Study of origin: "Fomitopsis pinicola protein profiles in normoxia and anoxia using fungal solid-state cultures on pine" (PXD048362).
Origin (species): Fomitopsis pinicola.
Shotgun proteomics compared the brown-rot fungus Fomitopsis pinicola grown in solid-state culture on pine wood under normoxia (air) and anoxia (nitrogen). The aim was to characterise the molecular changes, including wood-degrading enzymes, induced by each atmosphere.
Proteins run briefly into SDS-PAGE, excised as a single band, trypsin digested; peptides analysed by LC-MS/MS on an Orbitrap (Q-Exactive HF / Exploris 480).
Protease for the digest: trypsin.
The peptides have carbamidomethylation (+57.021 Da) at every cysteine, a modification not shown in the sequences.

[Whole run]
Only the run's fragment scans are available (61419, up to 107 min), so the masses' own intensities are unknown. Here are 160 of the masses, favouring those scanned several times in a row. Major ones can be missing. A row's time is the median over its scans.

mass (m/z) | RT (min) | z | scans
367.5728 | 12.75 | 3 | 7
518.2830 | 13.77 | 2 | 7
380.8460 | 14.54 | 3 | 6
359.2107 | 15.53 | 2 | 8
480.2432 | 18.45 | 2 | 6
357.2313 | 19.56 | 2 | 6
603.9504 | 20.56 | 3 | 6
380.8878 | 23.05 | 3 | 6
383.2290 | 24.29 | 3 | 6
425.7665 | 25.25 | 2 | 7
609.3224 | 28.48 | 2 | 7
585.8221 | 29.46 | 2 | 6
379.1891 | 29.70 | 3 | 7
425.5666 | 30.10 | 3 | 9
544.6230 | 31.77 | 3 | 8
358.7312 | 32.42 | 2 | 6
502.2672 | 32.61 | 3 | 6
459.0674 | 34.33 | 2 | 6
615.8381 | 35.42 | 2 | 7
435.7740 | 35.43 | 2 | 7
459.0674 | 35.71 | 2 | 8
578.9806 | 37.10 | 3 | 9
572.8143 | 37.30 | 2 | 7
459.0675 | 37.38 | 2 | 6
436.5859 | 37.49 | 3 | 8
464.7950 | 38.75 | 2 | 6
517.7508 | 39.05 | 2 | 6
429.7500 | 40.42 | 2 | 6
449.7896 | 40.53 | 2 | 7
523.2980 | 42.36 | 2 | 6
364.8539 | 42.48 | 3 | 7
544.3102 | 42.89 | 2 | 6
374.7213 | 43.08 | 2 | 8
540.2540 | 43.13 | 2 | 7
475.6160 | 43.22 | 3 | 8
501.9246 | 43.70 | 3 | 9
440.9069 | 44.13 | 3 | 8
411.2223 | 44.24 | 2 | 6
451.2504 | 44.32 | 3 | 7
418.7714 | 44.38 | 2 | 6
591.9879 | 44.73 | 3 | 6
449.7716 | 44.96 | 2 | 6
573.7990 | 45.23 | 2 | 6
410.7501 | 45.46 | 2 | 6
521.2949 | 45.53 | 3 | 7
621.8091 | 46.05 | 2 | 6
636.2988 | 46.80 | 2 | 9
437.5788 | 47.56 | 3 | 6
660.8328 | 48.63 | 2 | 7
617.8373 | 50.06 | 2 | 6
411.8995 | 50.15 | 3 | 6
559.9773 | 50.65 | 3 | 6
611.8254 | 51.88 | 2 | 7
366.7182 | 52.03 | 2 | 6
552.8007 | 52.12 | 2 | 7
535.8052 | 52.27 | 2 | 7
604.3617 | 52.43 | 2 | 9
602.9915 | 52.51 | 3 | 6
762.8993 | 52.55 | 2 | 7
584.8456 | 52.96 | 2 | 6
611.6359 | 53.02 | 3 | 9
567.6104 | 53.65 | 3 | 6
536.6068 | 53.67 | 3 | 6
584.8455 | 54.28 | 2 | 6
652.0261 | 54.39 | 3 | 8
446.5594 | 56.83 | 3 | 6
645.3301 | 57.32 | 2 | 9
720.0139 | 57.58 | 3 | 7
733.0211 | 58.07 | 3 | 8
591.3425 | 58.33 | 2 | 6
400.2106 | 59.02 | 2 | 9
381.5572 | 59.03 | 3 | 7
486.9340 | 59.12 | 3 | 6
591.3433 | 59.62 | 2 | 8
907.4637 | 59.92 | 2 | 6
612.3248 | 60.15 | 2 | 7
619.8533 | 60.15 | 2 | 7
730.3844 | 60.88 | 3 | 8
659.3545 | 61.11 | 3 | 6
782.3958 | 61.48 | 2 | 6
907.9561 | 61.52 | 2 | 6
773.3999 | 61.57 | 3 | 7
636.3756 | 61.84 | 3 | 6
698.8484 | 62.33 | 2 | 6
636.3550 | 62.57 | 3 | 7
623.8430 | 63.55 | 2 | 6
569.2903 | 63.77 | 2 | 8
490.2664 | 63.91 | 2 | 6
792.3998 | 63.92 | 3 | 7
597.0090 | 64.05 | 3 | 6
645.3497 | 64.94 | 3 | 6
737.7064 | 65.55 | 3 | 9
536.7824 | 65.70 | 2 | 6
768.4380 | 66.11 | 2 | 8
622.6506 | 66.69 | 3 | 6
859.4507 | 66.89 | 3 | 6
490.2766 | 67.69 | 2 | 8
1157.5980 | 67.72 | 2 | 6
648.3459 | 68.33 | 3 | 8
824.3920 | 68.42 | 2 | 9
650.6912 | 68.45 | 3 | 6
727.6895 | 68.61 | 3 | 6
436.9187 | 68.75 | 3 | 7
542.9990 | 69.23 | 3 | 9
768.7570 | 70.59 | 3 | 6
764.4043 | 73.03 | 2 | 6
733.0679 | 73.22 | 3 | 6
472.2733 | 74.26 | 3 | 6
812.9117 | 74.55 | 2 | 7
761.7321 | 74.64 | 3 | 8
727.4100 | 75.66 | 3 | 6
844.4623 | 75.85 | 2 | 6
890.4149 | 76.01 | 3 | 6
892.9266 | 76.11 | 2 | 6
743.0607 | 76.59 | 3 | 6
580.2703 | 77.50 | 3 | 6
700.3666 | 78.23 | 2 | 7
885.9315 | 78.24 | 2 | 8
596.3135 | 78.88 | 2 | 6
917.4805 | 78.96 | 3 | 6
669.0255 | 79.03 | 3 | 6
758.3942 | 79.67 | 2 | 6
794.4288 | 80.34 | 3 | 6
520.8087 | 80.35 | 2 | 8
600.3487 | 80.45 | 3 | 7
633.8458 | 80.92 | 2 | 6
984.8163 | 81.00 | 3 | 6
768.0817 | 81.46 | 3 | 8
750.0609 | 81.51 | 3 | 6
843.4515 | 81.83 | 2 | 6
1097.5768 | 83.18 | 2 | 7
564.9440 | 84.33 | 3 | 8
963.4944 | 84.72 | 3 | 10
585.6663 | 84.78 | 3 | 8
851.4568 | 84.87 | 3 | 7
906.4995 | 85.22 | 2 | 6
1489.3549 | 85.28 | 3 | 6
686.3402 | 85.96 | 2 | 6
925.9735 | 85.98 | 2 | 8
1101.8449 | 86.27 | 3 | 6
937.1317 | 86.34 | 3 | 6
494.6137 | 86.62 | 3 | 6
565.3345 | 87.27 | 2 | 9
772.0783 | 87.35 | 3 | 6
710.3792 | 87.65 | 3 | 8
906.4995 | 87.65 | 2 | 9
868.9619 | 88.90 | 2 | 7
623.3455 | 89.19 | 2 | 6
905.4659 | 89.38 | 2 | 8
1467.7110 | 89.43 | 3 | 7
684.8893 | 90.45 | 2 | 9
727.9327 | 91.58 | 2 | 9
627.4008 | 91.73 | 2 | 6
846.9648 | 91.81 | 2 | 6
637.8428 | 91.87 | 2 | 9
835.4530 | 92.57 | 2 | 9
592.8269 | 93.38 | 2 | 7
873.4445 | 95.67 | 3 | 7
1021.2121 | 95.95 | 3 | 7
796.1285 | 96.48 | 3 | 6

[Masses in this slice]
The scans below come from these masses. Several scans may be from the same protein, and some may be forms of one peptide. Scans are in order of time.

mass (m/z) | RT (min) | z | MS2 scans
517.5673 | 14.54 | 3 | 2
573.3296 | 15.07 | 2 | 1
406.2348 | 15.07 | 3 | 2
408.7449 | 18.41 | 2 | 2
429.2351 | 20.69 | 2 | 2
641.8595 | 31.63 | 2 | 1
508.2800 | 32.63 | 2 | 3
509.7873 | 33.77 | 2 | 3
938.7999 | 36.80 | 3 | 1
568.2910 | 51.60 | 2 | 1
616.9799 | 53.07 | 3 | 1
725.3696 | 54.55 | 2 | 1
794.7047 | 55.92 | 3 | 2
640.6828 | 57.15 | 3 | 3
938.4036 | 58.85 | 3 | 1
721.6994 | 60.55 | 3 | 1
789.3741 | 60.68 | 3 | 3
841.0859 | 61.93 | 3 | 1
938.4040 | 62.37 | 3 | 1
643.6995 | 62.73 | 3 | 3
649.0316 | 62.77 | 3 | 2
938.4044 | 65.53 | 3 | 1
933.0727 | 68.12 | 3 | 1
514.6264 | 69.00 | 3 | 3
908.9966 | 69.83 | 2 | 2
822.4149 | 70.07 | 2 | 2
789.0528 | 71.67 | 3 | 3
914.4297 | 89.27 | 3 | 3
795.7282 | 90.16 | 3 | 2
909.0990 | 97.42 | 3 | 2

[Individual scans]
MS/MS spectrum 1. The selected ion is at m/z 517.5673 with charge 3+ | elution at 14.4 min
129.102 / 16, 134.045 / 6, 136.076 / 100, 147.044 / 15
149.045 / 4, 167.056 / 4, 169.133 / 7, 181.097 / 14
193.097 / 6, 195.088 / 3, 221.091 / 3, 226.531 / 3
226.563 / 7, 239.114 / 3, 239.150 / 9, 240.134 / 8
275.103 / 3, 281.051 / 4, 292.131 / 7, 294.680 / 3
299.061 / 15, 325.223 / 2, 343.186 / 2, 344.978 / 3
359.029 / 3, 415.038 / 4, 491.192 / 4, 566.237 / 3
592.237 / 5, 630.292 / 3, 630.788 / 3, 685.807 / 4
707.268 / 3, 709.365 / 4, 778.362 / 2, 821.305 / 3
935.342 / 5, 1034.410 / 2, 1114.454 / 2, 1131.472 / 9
Candidate: YQKPVNNDTHGYD - 99%
Ion assignments:
- 134.045: y1
- 136.076: immonium Y
- 193.097: internal-GY-CO
- 195.088: internal-HG
- 221.091: internal-GY
- 239.114: internal-TH
- 275.103: b2-NH3
- 292.131: b2
- 325.223: internal-KPV
- 491.192: y4
- 566.237: y10^2
- 592.237: y5
- 630.292: y11^2
- 685.807: y12-NH3^2
- 707.268: y6
- 821.305: y7
- 935.342: y8
- 1034.410: y9
- 1114.454: y10-NH3
- 1131.472: y10

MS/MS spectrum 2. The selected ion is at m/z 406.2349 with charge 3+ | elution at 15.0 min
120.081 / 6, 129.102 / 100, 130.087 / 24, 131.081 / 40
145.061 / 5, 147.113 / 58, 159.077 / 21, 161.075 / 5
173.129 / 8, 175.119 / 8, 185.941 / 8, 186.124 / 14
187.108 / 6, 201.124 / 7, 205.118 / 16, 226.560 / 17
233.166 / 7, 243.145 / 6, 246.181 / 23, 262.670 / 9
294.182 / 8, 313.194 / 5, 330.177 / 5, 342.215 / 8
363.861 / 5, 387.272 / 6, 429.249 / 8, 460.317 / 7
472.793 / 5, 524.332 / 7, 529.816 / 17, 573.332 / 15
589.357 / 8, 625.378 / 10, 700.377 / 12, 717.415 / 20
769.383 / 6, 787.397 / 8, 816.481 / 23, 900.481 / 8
Candidate: ASGGKVQETIVK - 99%
Ion assignments:
- 129.102: y1-H2O
- 130.087: y1-NH3
- 131.081: a2
- 145.061: internal-SG
- 147.113: y1
- 159.077: b2
- 186.124: internal-GK
- 243.145: internal-GGK
- 246.181: y2
- 330.177: internal-SGGK
- 342.215: internal-GGKV
- 460.317: y4
- 472.793: y8^2
- 529.816: y10^2
- 573.332: y11^2
- 589.357: y5
- 717.415: y6
- 816.481: y7

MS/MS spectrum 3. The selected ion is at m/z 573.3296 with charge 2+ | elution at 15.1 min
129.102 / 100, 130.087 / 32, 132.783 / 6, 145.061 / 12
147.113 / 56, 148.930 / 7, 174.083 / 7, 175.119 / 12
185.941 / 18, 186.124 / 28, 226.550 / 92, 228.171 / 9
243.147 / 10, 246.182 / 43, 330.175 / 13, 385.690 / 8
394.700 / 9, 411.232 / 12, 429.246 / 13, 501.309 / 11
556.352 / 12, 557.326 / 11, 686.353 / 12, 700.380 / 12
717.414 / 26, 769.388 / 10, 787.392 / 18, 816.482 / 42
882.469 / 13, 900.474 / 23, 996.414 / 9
Compared with scan 2, this peptide measures about 71.04 Da lighter. Recurring here: scan 2's y1, y2, y6 and y7.
Candidate: SGGKVQETIVK - 99%
Ion assignments:
- 129.102: y1-H2O
- 130.087: y1-NH3
- 145.061: b2
- 147.113: y1
- 186.124: internal-GK
- 228.171: y2-H2O
- 243.147: internal-GGK
- 246.182: y2
- 330.175: b4
- 385.690: b8-NH3^2
- 411.232: b5-H2O
- 429.246: b5
- 501.309: y9^2
- 686.353: b7
- 700.380: y6-NH3
- 717.414: y6
- 769.388: b8-H2O
- 787.392: b8
- 816.482: y7
- 882.469: b9-H2O
- 900.474: b9

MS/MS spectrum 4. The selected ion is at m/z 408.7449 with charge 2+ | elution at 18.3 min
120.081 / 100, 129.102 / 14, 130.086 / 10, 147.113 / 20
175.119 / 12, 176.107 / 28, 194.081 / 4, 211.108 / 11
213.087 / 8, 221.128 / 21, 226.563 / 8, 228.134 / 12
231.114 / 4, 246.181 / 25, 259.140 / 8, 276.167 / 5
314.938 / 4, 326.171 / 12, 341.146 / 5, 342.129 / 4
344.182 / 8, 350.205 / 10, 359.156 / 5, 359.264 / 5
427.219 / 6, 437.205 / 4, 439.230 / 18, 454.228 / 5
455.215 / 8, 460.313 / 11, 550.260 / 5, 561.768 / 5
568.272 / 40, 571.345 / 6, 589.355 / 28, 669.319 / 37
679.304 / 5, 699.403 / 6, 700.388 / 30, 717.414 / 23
Against scan 3, this peptide measures about 329.17 Da lighter. Recurring here: that scan's y1, y2 and y6.
Candidate: VQETIVK - 99%
Ion assignments:
- 129.102: y1-H2O
- 130.086: y1-NH3
- 147.113: y1
- 211.108: b2-NH3
- 228.134: b2
- 246.181: y2
- 326.171: internal-ETI-H2O
- 341.146: internal-QET-H2O
- 344.182: internal-ETI
- 350.205: y6-H2O^2
- 359.156: internal-QET
- 359.264: y3
- 460.313: y4
- 571.345: y5-H2O
- 589.355: y5
- 699.403: y6-H2O
- 700.388: y6-NH3
- 717.414: y6

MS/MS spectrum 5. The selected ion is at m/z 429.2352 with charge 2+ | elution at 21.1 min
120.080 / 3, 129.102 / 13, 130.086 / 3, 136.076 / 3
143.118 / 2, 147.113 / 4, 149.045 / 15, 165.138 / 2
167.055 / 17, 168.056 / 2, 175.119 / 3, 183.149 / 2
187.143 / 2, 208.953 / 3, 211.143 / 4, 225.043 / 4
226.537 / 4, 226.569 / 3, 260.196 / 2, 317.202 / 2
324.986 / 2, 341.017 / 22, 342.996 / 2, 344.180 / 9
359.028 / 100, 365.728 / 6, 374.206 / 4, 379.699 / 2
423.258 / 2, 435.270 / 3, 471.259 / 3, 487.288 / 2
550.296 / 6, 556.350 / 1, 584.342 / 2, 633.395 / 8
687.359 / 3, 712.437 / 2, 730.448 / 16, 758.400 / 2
Candidate: VAHDFLR - 90%
Ion assignments:
- 120.080: immonium F
- 143.118: a2
- 175.119: y1
- 344.180: y5^2
- 379.699: y6^2
- 435.270: y3
- 550.296: y4
- 687.359: y5
- 758.400: y6
Looks chimeric with: KPPLYLK/2 at m/z 429.78, with y1 147.113, y2 260.196, y3 423.258, y5 633.395, b6 712.437, y6 730.448

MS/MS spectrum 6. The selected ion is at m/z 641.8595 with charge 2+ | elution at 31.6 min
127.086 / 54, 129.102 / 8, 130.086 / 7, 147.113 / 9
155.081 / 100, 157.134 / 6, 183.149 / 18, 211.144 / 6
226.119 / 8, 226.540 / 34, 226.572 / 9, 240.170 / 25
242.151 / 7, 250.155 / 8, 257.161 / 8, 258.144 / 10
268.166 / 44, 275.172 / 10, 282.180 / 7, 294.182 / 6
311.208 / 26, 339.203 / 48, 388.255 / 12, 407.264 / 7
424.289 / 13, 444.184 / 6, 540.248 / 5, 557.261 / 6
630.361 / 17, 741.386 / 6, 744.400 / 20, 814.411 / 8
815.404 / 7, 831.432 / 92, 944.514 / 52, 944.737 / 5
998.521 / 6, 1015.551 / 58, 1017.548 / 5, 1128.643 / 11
Candidate: GPIAISNGGQIQK - 99%
Ion assignments:
- 127.086: a2
- 129.102: y1-H2O
- 130.086: y1-NH3
- 147.113: y1
- 155.081: b2
- 183.149: internal-PI-CO
- 211.144: internal-PI
- 240.170: a3
- 242.151: internal-QI
- 250.155: b3-H2O
- 257.161: y2-H2O
- 258.144: y2-NH3
- 268.166: b3
- 275.172: y2
- 282.180: internal-PIA
- 311.208: a4
- 339.203: b4
- 388.255: y3
- 630.361: y6
- 744.400: y7
- 814.411: y8-NH3
- 831.432: y8
- 944.514: y9
- 998.521: y10-NH3
- 1015.551: y10
- 1128.643: y11

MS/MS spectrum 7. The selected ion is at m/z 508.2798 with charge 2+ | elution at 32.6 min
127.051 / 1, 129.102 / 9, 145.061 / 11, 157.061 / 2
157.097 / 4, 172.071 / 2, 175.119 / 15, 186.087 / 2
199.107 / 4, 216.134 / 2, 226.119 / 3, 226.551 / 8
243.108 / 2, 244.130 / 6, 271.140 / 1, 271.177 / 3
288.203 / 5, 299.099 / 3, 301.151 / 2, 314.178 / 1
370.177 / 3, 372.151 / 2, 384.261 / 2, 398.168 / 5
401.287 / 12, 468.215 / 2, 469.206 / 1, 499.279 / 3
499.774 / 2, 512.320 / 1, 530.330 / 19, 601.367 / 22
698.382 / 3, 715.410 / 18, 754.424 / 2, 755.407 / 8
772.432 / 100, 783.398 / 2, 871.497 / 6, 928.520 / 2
Candidate: SGVGNAELLR - 99%
Ion assignments:
- 127.051: b2-H2O
- 129.102: internal-GV-CO
- 145.061: b2
- 157.097: internal-GV
- 172.071: internal-GN
- 175.119: y1
- 186.087: internal-NA
- 216.134: a3
- 226.119: b3-H2O
- 243.108: internal-GNA
- 244.130: b3
- 271.140: internal-VGN
- 271.177: y2-NH3
- 288.203: y2
- 301.151: b4
- 372.151: internal-GNAE
- 384.261: y3-NH3
- 398.168: b5-NH3
- 401.287: y3
- 468.215: b6-H2O
- 469.206: b6-NH3
- 499.279: precursor-H2O^2
- 512.320: y4-H2O
- 530.330: y4
- 601.367: y5
- 698.382: y6-NH3
- 715.410: y6
- 754.424: y7-H2O
- 755.407: y7-NH3
- 772.432: y7
- 871.497: y8
- 928.520: y9

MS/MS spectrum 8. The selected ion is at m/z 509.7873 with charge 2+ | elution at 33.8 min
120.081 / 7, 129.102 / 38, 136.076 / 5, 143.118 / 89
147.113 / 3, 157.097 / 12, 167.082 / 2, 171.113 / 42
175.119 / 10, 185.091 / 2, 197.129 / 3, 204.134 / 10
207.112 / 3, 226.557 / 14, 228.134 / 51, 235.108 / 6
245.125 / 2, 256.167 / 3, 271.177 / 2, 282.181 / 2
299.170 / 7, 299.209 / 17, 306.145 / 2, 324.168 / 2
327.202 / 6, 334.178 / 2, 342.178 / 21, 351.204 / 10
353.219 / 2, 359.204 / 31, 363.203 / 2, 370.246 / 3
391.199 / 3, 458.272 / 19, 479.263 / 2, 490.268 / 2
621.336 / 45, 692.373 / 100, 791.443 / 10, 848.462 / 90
Candidate: AVGVAYVPSR - 99%
Ion assignments:
- 129.102: internal-VG-CO
- 136.076: immonium Y
- 143.118: a2
- 157.097: internal-VG
- 167.082: internal-PS-H2O
- 171.113: b2
- 175.119: y1
- 185.091: internal-PS
- 197.129: internal-VP
- 207.112: internal-AY-CO
- 228.134: b3
- 235.108: internal-AY
- 245.125: y2-NH3
- 256.167: internal-VGV
- 299.209: a4
- 327.202: b4
- 334.178: internal-VAY
- 342.178: y3-NH3
- 359.204: y3
- 391.199: internal-GVAY
- 458.272: y4
- 621.336: y5
- 692.373: y6
- 791.443: y7
- 848.462: y8

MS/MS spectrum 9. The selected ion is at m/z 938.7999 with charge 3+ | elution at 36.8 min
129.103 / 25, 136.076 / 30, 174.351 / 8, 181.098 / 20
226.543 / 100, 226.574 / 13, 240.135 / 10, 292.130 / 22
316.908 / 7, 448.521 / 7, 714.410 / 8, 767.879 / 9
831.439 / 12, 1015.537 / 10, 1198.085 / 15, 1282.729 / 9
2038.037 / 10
Candidate: YQKPVNNDTHGYDGPIAISNGGQIQK - 60% / something else - 40%
Ion assignments:
- 129.103: y1-H2O
- 136.076: immonium Y
- 292.130: b2
- 831.439: y8
- 1015.537: y10
- 1198.085: y23^2
- 1282.729: y13

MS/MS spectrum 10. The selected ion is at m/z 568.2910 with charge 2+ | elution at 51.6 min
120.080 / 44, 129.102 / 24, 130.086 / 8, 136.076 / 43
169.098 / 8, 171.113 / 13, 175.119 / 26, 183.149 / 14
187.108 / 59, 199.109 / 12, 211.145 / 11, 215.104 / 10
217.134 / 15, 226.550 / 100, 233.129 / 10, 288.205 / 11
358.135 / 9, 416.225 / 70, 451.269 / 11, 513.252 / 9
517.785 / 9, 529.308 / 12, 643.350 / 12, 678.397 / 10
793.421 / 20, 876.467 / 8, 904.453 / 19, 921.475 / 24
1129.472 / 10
Candidate: DVQDNLYLR - 99%
Ion assignments:
- 136.076: immonium Y
- 175.119: y1
- 187.108: a2
- 215.104: b2
- 288.205: y2
- 358.135: internal-QDN
- 451.269: y3
- 678.397: y5
- 793.421: y6
- 904.453: y7-NH3
- 921.475: y7

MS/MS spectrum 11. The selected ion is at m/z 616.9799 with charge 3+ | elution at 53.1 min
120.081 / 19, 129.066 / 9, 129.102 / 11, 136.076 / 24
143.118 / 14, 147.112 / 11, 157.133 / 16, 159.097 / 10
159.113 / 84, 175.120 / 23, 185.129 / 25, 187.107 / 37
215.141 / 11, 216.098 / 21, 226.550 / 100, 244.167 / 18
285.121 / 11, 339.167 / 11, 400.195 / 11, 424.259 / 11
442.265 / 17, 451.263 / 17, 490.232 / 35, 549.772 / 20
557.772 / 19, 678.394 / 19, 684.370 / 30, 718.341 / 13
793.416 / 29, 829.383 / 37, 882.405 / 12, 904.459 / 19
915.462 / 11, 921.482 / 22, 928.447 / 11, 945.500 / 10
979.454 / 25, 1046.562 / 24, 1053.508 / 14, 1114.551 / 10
Relative to scan 10, this peptide measures about 713.35 Da heavier. Shared peaks include scan 10's y1, y3, y5, y6 and y7. Shifted by that mass: scan 10's b2 to 928.447 (b8 here).
Candidate: YVHSVQDVQDNLYLR - 99%
Ion assignments:
- 136.076: immonium Y
- 175.120: y1
- 400.195: b3
- 451.263: y3
- 678.394: y5
- 793.416: y6
- 829.383: b7
- 904.459: y7-NH3
- 921.482: y7
- 928.447: b8

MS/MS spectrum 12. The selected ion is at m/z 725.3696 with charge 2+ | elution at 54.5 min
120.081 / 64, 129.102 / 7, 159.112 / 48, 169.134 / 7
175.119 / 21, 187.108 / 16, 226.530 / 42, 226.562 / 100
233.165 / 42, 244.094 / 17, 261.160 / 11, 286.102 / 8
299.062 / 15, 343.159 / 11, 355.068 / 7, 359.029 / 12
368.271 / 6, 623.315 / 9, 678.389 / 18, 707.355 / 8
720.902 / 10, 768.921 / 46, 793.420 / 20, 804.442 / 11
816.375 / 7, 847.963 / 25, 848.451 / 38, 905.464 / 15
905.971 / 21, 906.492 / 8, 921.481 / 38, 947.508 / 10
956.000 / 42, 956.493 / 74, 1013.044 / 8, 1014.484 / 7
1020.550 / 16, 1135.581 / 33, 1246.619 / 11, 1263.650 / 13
Relative to scan 10, this peptide measures about 314.16 Da heavier. Recurring here: scan 10's y1, y5, y6 and y7.
Candidate: SVQDVQDNLYLR - 99%
Ion assignments:
- 159.112: a2
- 175.119: y1
- 187.108: b2
- 343.159: internal-VQD
- 623.315: y10-H2O^2
- 678.389: y5
- 793.420: y6
- 921.481: y7
- 1020.550: y8
- 1135.581: y9
- 1246.619: y10-NH3

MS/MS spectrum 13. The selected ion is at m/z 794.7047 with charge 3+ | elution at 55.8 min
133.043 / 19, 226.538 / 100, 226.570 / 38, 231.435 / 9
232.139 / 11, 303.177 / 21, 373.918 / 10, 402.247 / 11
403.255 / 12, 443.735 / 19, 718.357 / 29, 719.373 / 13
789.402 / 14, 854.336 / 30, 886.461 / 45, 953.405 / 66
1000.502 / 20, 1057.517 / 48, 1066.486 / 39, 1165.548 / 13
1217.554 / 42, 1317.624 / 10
Candidate: M(+15.99)HPEEVDVIVCGGGPAGCVVAGR - 99%
Ion assignments:
- 133.043: immonium C(cam)
- 232.139: y2
- 303.177: y3
- 402.247: y4
- 443.735: y9^2
- 718.357: y7
- 789.402: y8
- 854.336: b7
- 886.461: y9
- 953.405: b8
- 1000.502: y11
- 1057.517: y12
- 1066.486: b9
- 1165.548: b10
- 1217.554: y13

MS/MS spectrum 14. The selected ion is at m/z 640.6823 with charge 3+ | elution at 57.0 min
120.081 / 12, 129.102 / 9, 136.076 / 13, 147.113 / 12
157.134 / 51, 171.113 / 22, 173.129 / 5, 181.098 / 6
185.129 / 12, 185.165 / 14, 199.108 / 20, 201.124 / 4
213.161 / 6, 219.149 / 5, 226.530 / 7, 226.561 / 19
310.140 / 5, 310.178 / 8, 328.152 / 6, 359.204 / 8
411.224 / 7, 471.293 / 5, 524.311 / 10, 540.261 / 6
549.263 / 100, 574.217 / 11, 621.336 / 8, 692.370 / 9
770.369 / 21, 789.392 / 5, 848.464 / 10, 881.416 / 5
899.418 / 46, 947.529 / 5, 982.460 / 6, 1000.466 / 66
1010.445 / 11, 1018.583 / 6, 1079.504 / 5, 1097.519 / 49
Relative to scan 8, the neutral mass is about 901.47 Da heavier. The peaks in common include scan 8's y3, y5, y6 and y8.
Candidate: VLFDANNKAVGVAYVPSR - 90%
Ion assignments:
- 120.081: immonium F
- 136.076: immonium Y
- 185.165: a2
- 213.161: b2
- 359.204: y3
- 621.336: y5
- 692.370: y6
- 848.464: y8
- 947.529: y9
- 1018.583: y10
Looks chimeric with: AIPTEMDLTYK/2 at m/z 641.32, with y1 147.113, b2 185.129, y2 310.178, y3 411.224, y4 524.311, y7 899.418, y8 1000.466, y9 1097.519

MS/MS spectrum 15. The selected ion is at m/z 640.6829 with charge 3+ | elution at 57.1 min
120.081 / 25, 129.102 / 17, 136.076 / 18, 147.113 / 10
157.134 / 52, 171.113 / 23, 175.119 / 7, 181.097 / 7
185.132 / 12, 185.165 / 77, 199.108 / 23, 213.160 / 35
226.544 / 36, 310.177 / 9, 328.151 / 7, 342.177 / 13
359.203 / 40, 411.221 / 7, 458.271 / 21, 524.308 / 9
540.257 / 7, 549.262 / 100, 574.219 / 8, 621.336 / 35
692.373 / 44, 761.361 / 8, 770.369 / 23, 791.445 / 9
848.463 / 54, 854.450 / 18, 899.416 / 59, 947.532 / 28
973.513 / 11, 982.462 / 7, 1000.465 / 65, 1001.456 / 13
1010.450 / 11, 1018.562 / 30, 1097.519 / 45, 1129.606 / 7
Same precursor as scan 14 and at about the same time. Shared peaks include that scan's b2, y3, y5, y6, y8, y9 and y10.
Candidate: VLFDANNKAVGVAYVPSR - 99%
Ion assignments:
- 120.081: immonium F
- 136.076: immonium Y
- 171.113: internal-AV
- 175.119: y1
- 185.165: a2
- 213.160: b2
- 342.177: y3-NH3
- 359.203: y3
- 458.271: y4
- 621.336: y5
- 692.373: y6
- 791.445: y7
- 848.463: y8
- 854.450: y16^2
- 947.532: y9
- 973.513: b9
- 1018.562: y10
- 1129.606: b11
Looks chimeric with: AIPTEMDLTYK/2 at m/z 641.32, with y1 147.113, y2 310.177, y3 411.221, y4 524.308, y7 899.416, y8 1000.465, y9 1097.519

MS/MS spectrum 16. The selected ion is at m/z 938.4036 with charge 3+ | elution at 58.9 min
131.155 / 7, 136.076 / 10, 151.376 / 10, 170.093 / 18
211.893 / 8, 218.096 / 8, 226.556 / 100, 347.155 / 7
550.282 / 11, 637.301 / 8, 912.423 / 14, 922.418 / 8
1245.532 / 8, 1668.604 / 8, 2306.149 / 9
Candidate: NMQNDGVNDKATFYTDSM(+15.99)QSPFMR - 30% / NM(+15.99)QNDGVNDKATFYTDSMQSPFMR - 30% / something else - 40%
Localization is not certain.
Ion assignments for the leading candidate:
- 136.076: immonium Y
- 218.096: a2
- 550.282: y4
- 637.301: y5
- 912.423: y7
- 1245.532: b22-H2O^2

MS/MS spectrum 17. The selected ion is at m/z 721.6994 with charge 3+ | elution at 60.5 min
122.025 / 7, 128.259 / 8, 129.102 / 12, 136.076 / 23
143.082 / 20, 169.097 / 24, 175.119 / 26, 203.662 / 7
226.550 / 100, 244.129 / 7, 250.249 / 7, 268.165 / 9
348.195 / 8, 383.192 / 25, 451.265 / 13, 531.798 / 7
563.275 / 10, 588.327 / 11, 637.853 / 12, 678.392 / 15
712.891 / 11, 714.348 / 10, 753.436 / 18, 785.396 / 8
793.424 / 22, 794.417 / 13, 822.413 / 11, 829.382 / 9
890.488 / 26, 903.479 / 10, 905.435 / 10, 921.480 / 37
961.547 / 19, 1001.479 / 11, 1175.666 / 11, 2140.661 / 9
Relative to scan 11, the neutral mass is about 314.16 Da heavier. Shared peaks include scan 11's y1, y3, y5, y6 and y7.
Candidate: AATAYVHSVQDVQDNLYLR - 90%
Ion assignments:
- 136.076: immonium Y
- 143.082: b2
- 175.119: y1
- 244.129: b3
- 451.265: y3
- 563.275: b11-H2O^2
- 678.392: y5
- 785.396: y13-NH3^2
- 793.424: y6
- 903.479: y7-H2O
- 921.480: y7

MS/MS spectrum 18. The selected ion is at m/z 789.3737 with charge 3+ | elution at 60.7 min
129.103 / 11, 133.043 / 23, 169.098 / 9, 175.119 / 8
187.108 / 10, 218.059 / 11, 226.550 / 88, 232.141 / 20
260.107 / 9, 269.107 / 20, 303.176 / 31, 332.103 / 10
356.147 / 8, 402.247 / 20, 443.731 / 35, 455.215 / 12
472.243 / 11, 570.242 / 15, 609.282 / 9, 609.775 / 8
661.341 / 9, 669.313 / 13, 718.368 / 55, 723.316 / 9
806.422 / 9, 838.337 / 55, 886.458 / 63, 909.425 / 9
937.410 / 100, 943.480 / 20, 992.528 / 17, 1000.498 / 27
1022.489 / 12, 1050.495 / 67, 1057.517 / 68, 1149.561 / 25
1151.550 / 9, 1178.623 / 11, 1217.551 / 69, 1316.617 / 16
Relative to scan 13, the neutral mass is about 15.99 Da lighter. Recurring here: scan 13's y3, y4, y7, y9, y9^2, y11, y12 and y13. Moved by the same mass: scan 13's b7 to 838.337, b8 to 937.410, b9 to 1050.495, b10 to 1149.561.
Candidate: MHPEEVDVIVCGGGPAGCVVAGR - 99%
Ion assignments:
- 133.043: immonium C(cam)
- 169.098: internal-PA
- 175.119: y1
- 218.059: internal-CG
- 232.141: y2
- 260.107: internal-VC
- 269.107: b2
- 303.176: y3
- 332.103: internal-CGGG
- 356.147: internal-PEE
- 402.247: y4
- 443.731: y9^2
- 455.215: internal-PEEV
- 472.243: y10^2
- 570.242: internal-PEEVD
- 609.282: y13^2
- 661.341: y6
- 669.313: internal-PEEVDV
- 718.368: y7
- 723.316: b6
- 838.337: b7
- 886.458: y9
- 937.410: b8
- 943.480: y10
- 1000.498: y11
- 1050.495: b9
- 1057.517: y12
- 1149.561: b10
- 1217.551: y13
- 1316.617: y14

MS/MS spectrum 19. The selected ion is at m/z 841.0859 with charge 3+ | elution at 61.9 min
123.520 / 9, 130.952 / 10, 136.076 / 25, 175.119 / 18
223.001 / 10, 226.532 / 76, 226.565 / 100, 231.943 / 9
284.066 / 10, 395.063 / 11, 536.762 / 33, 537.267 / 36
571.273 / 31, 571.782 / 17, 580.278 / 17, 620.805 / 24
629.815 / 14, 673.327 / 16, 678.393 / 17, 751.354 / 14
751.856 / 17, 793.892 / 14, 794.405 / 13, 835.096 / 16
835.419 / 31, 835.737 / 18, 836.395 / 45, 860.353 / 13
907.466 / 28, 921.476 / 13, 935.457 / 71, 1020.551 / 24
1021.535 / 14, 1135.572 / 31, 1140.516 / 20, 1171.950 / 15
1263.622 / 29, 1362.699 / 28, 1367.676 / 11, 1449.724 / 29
Against scan 17, the neutral mass is about 358.16 Da heavier. The peaks in common include scan 17's y1, y5 and y7.
Candidate: RSDAATAYVHSVQDVQDNLYLR - 99%
Ion assignments:
- 136.076: immonium Y
- 175.119: y1
- 536.762: b10^2
- 537.267: b10^2 M+1
- 571.273: b11-H2O^2
- 580.278: b11^2
- 620.805: b12-H2O^2
- 629.815: b12^2
- 673.327: b7
- 678.393: y5
- 751.354: b14^2
- 751.856: b14^2 M+1
- 793.892: y13^2
- 835.419: precursor-NH3^3
- 836.395: b8
- 907.466: a9
- 921.476: y7
- 935.457: b9
- 1020.551: y8
- 1135.572: y9
- 1263.622: y10
- 1362.699: y11
- 1449.724: y12

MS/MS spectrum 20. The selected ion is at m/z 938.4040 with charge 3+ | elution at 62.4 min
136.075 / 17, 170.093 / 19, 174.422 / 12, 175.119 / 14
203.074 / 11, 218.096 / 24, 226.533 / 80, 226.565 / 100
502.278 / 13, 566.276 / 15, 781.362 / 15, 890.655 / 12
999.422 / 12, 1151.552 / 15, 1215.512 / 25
Candidate: NMQNDGVNDKATFYTDSMQSPFM(+15.99)R - 60% / something else - 40%
Ion assignments:
- 136.075: immonium Y
- 175.119: y1
- 218.096: a2
- 502.278: y4-CH4SO
- 566.276: y4
- 781.362: y6
- 999.422: y8
- 1215.512: y10

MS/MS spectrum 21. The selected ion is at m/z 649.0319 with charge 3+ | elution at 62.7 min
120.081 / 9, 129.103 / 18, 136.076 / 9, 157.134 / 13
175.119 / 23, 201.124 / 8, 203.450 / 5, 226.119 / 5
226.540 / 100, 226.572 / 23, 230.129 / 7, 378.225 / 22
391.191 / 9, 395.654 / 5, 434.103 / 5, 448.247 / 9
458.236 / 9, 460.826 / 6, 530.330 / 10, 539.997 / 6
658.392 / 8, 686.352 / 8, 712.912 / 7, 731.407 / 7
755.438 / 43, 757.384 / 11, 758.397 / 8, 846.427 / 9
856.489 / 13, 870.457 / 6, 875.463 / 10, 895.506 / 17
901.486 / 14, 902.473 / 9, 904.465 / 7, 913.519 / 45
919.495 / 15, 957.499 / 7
Candidate: KM(+15.99)VVLSSGTLGTPQILER - 45% / KM(+15.99)VVISSGTLGTPQILER - 45%
The sequence fits with Ile and with Leu.
Ion assignments for the leading candidate:
- 175.119: y1
- 201.124: internal-LS
- 226.119: internal-PQ
- 378.225: y6^2
- 530.330: y4
- 658.392: y5
- 755.438: y6
- 856.489: y7
- 895.506: y8-H2O
- 901.486: b9-H2O
- 902.473: b9-NH3
- 913.519: y8
- 919.495: b9

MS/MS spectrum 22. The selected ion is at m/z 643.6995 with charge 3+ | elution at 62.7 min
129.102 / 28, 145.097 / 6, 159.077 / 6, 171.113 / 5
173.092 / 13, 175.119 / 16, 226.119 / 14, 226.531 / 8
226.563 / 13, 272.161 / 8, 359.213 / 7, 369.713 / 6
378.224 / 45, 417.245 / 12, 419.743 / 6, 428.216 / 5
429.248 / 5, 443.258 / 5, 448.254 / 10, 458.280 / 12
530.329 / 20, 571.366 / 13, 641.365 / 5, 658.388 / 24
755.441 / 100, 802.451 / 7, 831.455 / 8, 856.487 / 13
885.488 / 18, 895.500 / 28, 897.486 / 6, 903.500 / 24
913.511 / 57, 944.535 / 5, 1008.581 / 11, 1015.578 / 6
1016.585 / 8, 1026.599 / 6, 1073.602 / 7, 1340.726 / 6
Candidate: KMVVLSSGTLGTPQILER - 50% / KMVVISSGTLGTPQILER - 50%
The sequence fits with Ile and with Leu.
Ion assignments for the leading candidate:
- 159.077: internal-GT
- 171.113: internal-LG
- 175.119: y1
- 226.119: internal-PQ
- 272.161: internal-GTL
- 359.213: b3
- 369.713: y6-NH3^2
- 378.224: y6^2
- 417.245: y3
- 419.743: y7-H2O^2
- 448.254: y8-H2O^2
- 458.280: b4
- 530.329: y4
- 571.366: b5
- 641.365: b6-NH3
- 658.388: b6
- 755.441: y6
- 802.451: b8
- 856.487: y7
- 885.488: b9-H2O
- 895.500: y8-H2O
- 903.500: b9
- 913.511: y8
- 1008.581: y9-H2O
- 1016.585: b10
- 1026.599: y9
- 1073.602: b11
- 1340.726: y13-H2O

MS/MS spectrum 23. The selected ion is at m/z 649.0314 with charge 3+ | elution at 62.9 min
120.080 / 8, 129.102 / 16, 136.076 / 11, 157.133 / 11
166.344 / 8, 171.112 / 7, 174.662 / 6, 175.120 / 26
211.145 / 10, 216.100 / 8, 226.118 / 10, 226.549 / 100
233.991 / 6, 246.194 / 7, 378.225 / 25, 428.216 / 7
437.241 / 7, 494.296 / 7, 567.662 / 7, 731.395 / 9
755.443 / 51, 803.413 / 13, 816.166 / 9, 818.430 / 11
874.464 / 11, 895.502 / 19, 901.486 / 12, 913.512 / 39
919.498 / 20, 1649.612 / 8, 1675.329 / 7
Candidate: KM(+15.99)VVLSSGTLGTPQILER - 45% / KM(+15.99)VVISSGTLGTPQILER - 45%
The sequence fits with Ile and with Leu.
Ion assignments for the leading candidate:
- 171.112: internal-LG
- 175.120: y1
- 226.118: internal-PQ
- 378.225: y6^2
- 755.443: y6
- 895.502: y8-H2O
- 901.486: b9-H2O
- 913.512: y8
- 919.498: b9

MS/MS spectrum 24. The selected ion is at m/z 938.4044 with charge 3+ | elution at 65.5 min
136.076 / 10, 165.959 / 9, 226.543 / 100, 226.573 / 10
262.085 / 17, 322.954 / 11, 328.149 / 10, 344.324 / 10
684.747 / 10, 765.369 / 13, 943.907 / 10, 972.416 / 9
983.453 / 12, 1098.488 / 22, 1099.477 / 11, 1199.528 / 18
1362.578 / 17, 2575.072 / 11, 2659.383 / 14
Candidate: NM(+15.99)QNDGVNDKATFYTDSMQSPFMR - 90%
Ion assignments:
- 136.076: immonium Y
- 262.085: b2
- 765.369: y6
- 983.453: y8
- 1098.488: y9
- 1199.528: y10
- 1362.578: y11

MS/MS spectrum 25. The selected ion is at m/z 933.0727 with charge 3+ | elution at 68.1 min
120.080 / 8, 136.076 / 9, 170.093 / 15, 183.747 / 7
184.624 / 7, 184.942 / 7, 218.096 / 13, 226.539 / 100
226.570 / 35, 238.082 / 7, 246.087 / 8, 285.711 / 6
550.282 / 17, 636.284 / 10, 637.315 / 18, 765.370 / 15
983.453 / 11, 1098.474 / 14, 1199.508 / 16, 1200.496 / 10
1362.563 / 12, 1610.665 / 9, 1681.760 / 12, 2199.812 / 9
Compared with scan 24, the neutral mass is about 16.00 Da lighter. The peaks in common include scan 24's y6, y8, y9, y10 and y11. Shifted by that mass: scan 24's b2 to 246.087.
Candidate: NMQNDGVNDKATFYTDSMQSPFMR - 90%
Ion assignments:
- 120.080: immonium F
- 136.076: immonium Y
- 218.096: a2
- 246.087: b2
- 550.282: y4
- 637.315: y5
- 765.370: y6
- 983.453: y8
- 1098.474: y9
- 1199.508: y10
- 1362.563: y11
- 1681.760: y14

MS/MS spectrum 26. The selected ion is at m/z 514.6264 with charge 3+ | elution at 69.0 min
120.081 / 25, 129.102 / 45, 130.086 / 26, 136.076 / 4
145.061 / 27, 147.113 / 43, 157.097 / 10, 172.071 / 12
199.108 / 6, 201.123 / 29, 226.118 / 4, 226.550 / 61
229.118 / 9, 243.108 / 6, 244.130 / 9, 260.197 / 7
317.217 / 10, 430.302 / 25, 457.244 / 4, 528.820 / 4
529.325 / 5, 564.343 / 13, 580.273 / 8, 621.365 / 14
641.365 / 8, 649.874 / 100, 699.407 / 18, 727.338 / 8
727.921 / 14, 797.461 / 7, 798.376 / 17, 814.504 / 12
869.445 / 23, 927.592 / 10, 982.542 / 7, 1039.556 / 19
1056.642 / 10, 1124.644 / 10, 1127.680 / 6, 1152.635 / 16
Compared with scan 7, the neutral mass is about 526.31 Da heavier. The peaks in common include that scan's b2 and b3. Shifted by that mass: that scan's y2 to 814.504 (y7 here), y3 to 927.592 (y8 here), y4 to 1056.642 (y9 here), y5 to 1127.680 (y10 here).
Candidate: SGVGNAELLRDLGIK - 99%
Ion assignments:
- 129.102: y1-H2O
- 130.086: y1-NH3
- 145.061: b2
- 147.113: y1
- 157.097: internal-GV
- 172.071: internal-GN
- 201.123: internal-DL-CO
- 226.118: b3-H2O
- 229.118: internal-DL
- 243.108: internal-GNA
- 244.130: b3
- 260.197: y2
- 317.217: y3
- 430.302: y4
- 528.820: y9^2
- 529.325: y9^2 M+1
- 564.343: y10^2
- 621.365: y11^2
- 641.365: y12-NH3^2
- 649.874: y12^2
- 699.407: y13^2
- 727.921: y14^2
- 814.504: y7
- 927.592: y8
- 1056.642: y9
- 1127.680: y10

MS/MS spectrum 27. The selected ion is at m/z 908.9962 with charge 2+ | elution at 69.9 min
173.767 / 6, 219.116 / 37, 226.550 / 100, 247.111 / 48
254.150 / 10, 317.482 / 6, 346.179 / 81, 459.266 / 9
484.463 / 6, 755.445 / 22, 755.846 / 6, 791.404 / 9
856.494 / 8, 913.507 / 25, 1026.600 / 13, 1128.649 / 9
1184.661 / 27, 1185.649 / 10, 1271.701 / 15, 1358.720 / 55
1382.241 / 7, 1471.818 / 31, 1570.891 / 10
Candidate: M(+15.99)VVLSSGTLGTPQILER - 50% / M(+15.99)VVISSGTLGTPQILER - 50%
The sequence fits with Ile and with Leu.
Ion assignments for the leading candidate:
- 219.116: a2
- 247.111: b2
- 346.179: b3
- 459.266: b4
- 755.445: y6
- 791.404: b8
- 856.494: y7
- 913.507: y8
- 1026.600: y9
- 1184.661: y11
- 1271.701: y12
- 1358.720: y13
- 1471.818: y14
- 1570.891: y15

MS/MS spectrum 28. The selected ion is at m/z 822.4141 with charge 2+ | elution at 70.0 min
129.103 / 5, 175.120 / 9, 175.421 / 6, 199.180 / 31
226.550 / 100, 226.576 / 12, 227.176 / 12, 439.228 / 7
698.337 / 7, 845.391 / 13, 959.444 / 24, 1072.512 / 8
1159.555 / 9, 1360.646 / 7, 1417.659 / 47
Candidate: ILGGGSSINFQMYTR - 99%
Ion assignments:
- 175.120: y1
- 199.180: a2
- 227.176: b2
- 439.228: y3
- 698.337: y5
- 845.391: y6
- 959.444: y7
- 1072.512: y8
- 1159.555: y9
- 1360.646: y12
- 1417.659: y13

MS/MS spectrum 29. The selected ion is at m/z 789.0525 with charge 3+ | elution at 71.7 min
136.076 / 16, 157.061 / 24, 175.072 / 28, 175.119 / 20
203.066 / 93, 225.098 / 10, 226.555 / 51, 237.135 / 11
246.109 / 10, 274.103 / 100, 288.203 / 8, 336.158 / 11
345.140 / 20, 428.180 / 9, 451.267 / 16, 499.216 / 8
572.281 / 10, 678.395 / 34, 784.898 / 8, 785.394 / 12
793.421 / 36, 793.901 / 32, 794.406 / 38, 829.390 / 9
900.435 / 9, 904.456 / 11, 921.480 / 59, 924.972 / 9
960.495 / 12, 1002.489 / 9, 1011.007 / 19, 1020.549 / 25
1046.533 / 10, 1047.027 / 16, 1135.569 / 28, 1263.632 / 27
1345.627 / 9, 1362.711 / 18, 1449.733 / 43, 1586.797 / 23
Relative to scan 19, this peptide measures about 156.10 Da lighter. The peaks in common include that scan's y5, y7, y8, y9, y10, y11, y12 and y13^2.
Candidate: SDAATAYVHSVQDVQDNLYLR - 99%
Ion assignments:
- 136.076: immonium Y
- 175.072: a2
- 175.119: y1
- 203.066: b2
- 225.098: internal-HS
- 237.135: internal-VH
- 246.109: a3
- 274.103: b3
- 288.203: y2
- 336.158: internal-TAY
- 345.140: b4
- 428.180: b5-H2O
- 451.267: y3
- 499.216: b6-H2O
- 678.395: y5
- 784.898: y13-H2O^2
- 785.394: y13-NH3^2
- 793.421: y6
- 793.901: y13^2
- 794.406: y13^2 M+1
- 904.456: y7-NH3
- 921.480: y7
- 924.972: y15^2
- 1002.489: y17-NH3^2
- 1011.007: y17^2
- 1020.549: y8
- 1046.533: y18^2
- 1047.027: y18^2 M+1
- 1135.569: y9
- 1263.632: y10
- 1362.711: y11
- 1449.733: y12
- 1586.797: y13

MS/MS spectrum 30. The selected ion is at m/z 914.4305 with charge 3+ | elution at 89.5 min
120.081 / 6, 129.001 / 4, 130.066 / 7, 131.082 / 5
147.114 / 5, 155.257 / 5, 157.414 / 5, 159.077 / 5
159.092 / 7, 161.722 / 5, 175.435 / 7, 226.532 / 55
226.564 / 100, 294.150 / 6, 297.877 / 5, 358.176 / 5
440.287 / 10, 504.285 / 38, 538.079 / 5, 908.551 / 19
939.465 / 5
Candidate: ASASDWDDFKTEGWTAQDLLPLM(+15.99)K - 30% / ASASDWDDFKTEGWTAQDLIPLM(+15.99)K - 30% / something else - 40%
The sequence fits with Ile and with Leu.
Ion assignments for the leading candidate:
- 120.081: immonium F
- 131.082: a2
- 147.114: y1
- 159.077: b2
- 159.092: immonium W
- 294.150: y2
- 358.176: internal-PLM(+15.99)
- 440.287: y4-CH4SO
- 504.285: y4

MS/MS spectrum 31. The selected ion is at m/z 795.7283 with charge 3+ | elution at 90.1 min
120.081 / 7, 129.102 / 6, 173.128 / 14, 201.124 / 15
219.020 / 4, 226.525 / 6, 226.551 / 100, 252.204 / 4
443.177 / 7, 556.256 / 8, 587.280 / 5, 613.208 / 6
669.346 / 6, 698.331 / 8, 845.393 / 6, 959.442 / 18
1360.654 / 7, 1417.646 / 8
Relative to scan 28, this peptide measures about 741.35 Da heavier. Recurring here: scan 28's y5, y6, y7, y12 and y13.
Candidate: SIVPCANILGGGSSINFQMYTR - 90%
Ion assignments:
- 120.081: immonium F
- 173.128: a2
- 201.124: b2
- 556.256: internal-PCANI
- 698.331: y5
- 845.393: y6
- 959.442: y7
- 1360.654: y12
- 1417.646: y13

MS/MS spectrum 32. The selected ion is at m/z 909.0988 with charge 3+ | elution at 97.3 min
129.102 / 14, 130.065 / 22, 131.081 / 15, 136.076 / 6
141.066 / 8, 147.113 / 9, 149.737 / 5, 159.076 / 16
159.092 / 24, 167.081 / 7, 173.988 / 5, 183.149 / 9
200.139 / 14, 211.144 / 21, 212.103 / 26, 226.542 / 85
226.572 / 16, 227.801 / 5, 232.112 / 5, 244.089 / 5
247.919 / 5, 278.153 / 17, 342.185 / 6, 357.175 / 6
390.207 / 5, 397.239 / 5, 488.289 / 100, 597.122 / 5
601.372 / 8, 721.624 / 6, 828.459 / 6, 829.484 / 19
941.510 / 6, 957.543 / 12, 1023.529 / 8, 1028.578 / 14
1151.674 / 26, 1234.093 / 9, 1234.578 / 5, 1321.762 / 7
Candidate: ASASDWDDFKTEGWTAQDLLPLMK - 45% / ASASDWDDFKTEGWTAQDLIPLMK - 45%
The sequence fits with Ile and with Leu.
Ion assignments for the leading candidate:
- 129.102: y1-H2O
- 131.081: a2
- 141.066: b2-H2O
- 147.113: y1
- 159.076: b2
- 159.092: immonium W
- 183.149: internal-LP-CO
- 211.144: internal-LP
- 212.103: b3-H2O
- 278.153: y2
- 342.185: internal-PLM
- 357.175: internal-QDL
- 488.289: y4
- 601.372: y5
- 829.484: y7
- 957.543: y8
- 1028.578: y9

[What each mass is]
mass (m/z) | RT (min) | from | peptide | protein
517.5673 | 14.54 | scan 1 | YQKPVNNDTHGYD | Glucose-methanol-choline oxidoreductase N-terminal domain-containing protein (S8FNA5)
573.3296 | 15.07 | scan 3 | SGGKVQETIVK | Glucose-methanol-choline oxidoreductase N-terminal domain-containing protein (S8FNA5)
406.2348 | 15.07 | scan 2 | ASGGKVQETIVK | Glucose-methanol-choline oxidoreductase N-terminal domain-containing protein (S8FNA5)
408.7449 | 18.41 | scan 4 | VQETIVK | Glucose-methanol-choline oxidoreductase N-terminal domain-containing protein (S8FNA5)
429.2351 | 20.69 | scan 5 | VAHDFLR | Glucose-methanol-choline oxidoreductase N-terminal domain-containing protein (S8FNA5)
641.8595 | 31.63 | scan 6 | GPIAISNGGQIQK | Glucose-methanol-choline oxidoreductase N-terminal domain-containing protein (S8FNA5)
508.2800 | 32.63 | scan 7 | SGVGNAELLR | Glucose-methanol-choline oxidoreductase N-terminal domain-containing protein (S8FNA5)
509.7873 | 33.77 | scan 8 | AVGVAYVPSR | Glucose-methanol-choline oxidoreductase N-terminal domain-containing protein (S8FNA5)
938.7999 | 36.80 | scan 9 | YQKPVNNDTHGYDGPIAISNGGQIQK (uncertain) | Glucose-methanol-choline oxidoreductase N-terminal domain-containing protein (S8FNA5), if the peptide is right
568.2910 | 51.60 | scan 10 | DVQDNLYLR | Glucose-methanol-choline oxidoreductase N-terminal domain-containing protein (S8FNA5)
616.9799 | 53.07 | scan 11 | YVHSVQDVQDNLYLR | Glucose-methanol-choline oxidoreductase N-terminal domain-containing protein (S8FNA5)
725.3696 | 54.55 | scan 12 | SVQDVQDNLYLR | Glucose-methanol-choline oxidoreductase N-terminal domain-containing protein (S8FNA5)
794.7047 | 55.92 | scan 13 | M(+15.99)HPEEVDVIVCGGGPAGCVVAGR | Glucose-methanol-choline oxidoreductase N-terminal domain-containing protein (S8FNA5)
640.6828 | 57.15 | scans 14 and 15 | VLFDANNKAVGVAYVPSR | Glucose-methanol-choline oxidoreductase N-terminal domain-containing protein (S8FNA5)
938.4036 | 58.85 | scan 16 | NMQNDGVNDKATFYTDSM(+15.99)QSPFMR (only a guess) | Glucose-methanol-choline oxidoreductase N-terminal domain-containing protein (S8FNA5), if the peptide is right
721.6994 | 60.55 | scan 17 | AATAYVHSVQDVQDNLYLR | Glucose-methanol-choline oxidoreductase N-terminal domain-containing protein (S8FNA5)
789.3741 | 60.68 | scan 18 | MHPEEVDVIVCGGGPAGCVVAGR | Glucose-methanol-choline oxidoreductase N-terminal domain-containing protein (S8FNA5)
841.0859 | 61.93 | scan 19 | RSDAATAYVHSVQDVQDNLYLR | Glucose-methanol-choline oxidoreductase N-terminal domain-containing protein (S8FNA5)
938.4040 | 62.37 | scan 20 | NMQNDGVNDKATFYTDSMQSPFM(+15.99)R (uncertain) | Glucose-methanol-choline oxidoreductase N-terminal domain-containing protein (S8FNA5), if the peptide is right
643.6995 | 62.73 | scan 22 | KMVVLSSGTLGTPQILER (I or L uncertain) | Glucose-methanol-choline oxidoreductase N-terminal domain-containing protein (S8FNA5)
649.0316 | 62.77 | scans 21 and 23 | KM(+15.99)VVLSSGTLGTPQILER (I or L uncertain) | Glucose-methanol-choline oxidoreductase N-terminal domain-containing protein (S8FNA5)
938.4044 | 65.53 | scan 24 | NM(+15.99)QNDGVNDKATFYTDSMQSPFMR | Glucose-methanol-choline oxidoreductase N-terminal domain-containing protein (S8FNA5)
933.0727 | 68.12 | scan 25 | NMQNDGVNDKATFYTDSMQSPFMR | Glucose-methanol-choline oxidoreductase N-terminal domain-containing protein (S8FNA5)
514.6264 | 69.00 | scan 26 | SGVGNAELLRDLGIK | Glucose-methanol-choline oxidoreductase N-terminal domain-containing protein (S8FNA5)
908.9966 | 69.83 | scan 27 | M(+15.99)VVLSSGTLGTPQILER (I or L uncertain) | Glucose-methanol-choline oxidoreductase N-terminal domain-containing protein (S8FNA5)
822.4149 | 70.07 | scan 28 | ILGGGSSINFQMYTR | Glucose-methanol-choline oxidoreductase N-terminal domain-containing protein (S8FNA5)
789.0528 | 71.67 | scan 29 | SDAATAYVHSVQDVQDNLYLR | Glucose-methanol-choline oxidoreductase N-terminal domain-containing protein (S8FNA5)
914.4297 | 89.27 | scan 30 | ASASDWDDFKTEGWTAQDLLPLM(+15.99)K (only a guess) | Glucose-methanol-choline oxidoreductase N-terminal domain-containing protein (S8FNA5), if the peptide is right
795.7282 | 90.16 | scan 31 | SIVPCANILGGGSSINFQMYTR | Glucose-methanol-choline oxidoreductase N-terminal domain-containing protein (S8FNA5)
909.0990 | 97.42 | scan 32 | ASASDWDDFKTEGWTAQDLLPLMK (I or L uncertain) | Glucose-methanol-choline oxidoreductase N-terminal domain-containing protein (S8FNA5)

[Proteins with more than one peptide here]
- Scans 1, 2, 3, 4, 5, 6, 7, 8, 10, 11, 12, 13, 14, 15, 17, 18, 19, 21, 22, 23, 24, 25, 26, 27, 28, 29, 31 and 32: 23 peptides of Glucose-methanol-choline oxidoreductase N-terminal domain-containing protein (FOMPIDRAFT_1030775, S8FNA5, Fomitopsis schrenkii). These scans cover residues 1-23, 57-80, 84-129, 134-166, 202-223, 231-248, 251-262 and 265-297 of its 649 residues. Scans 9, 16, 20 and 30 may belong here too.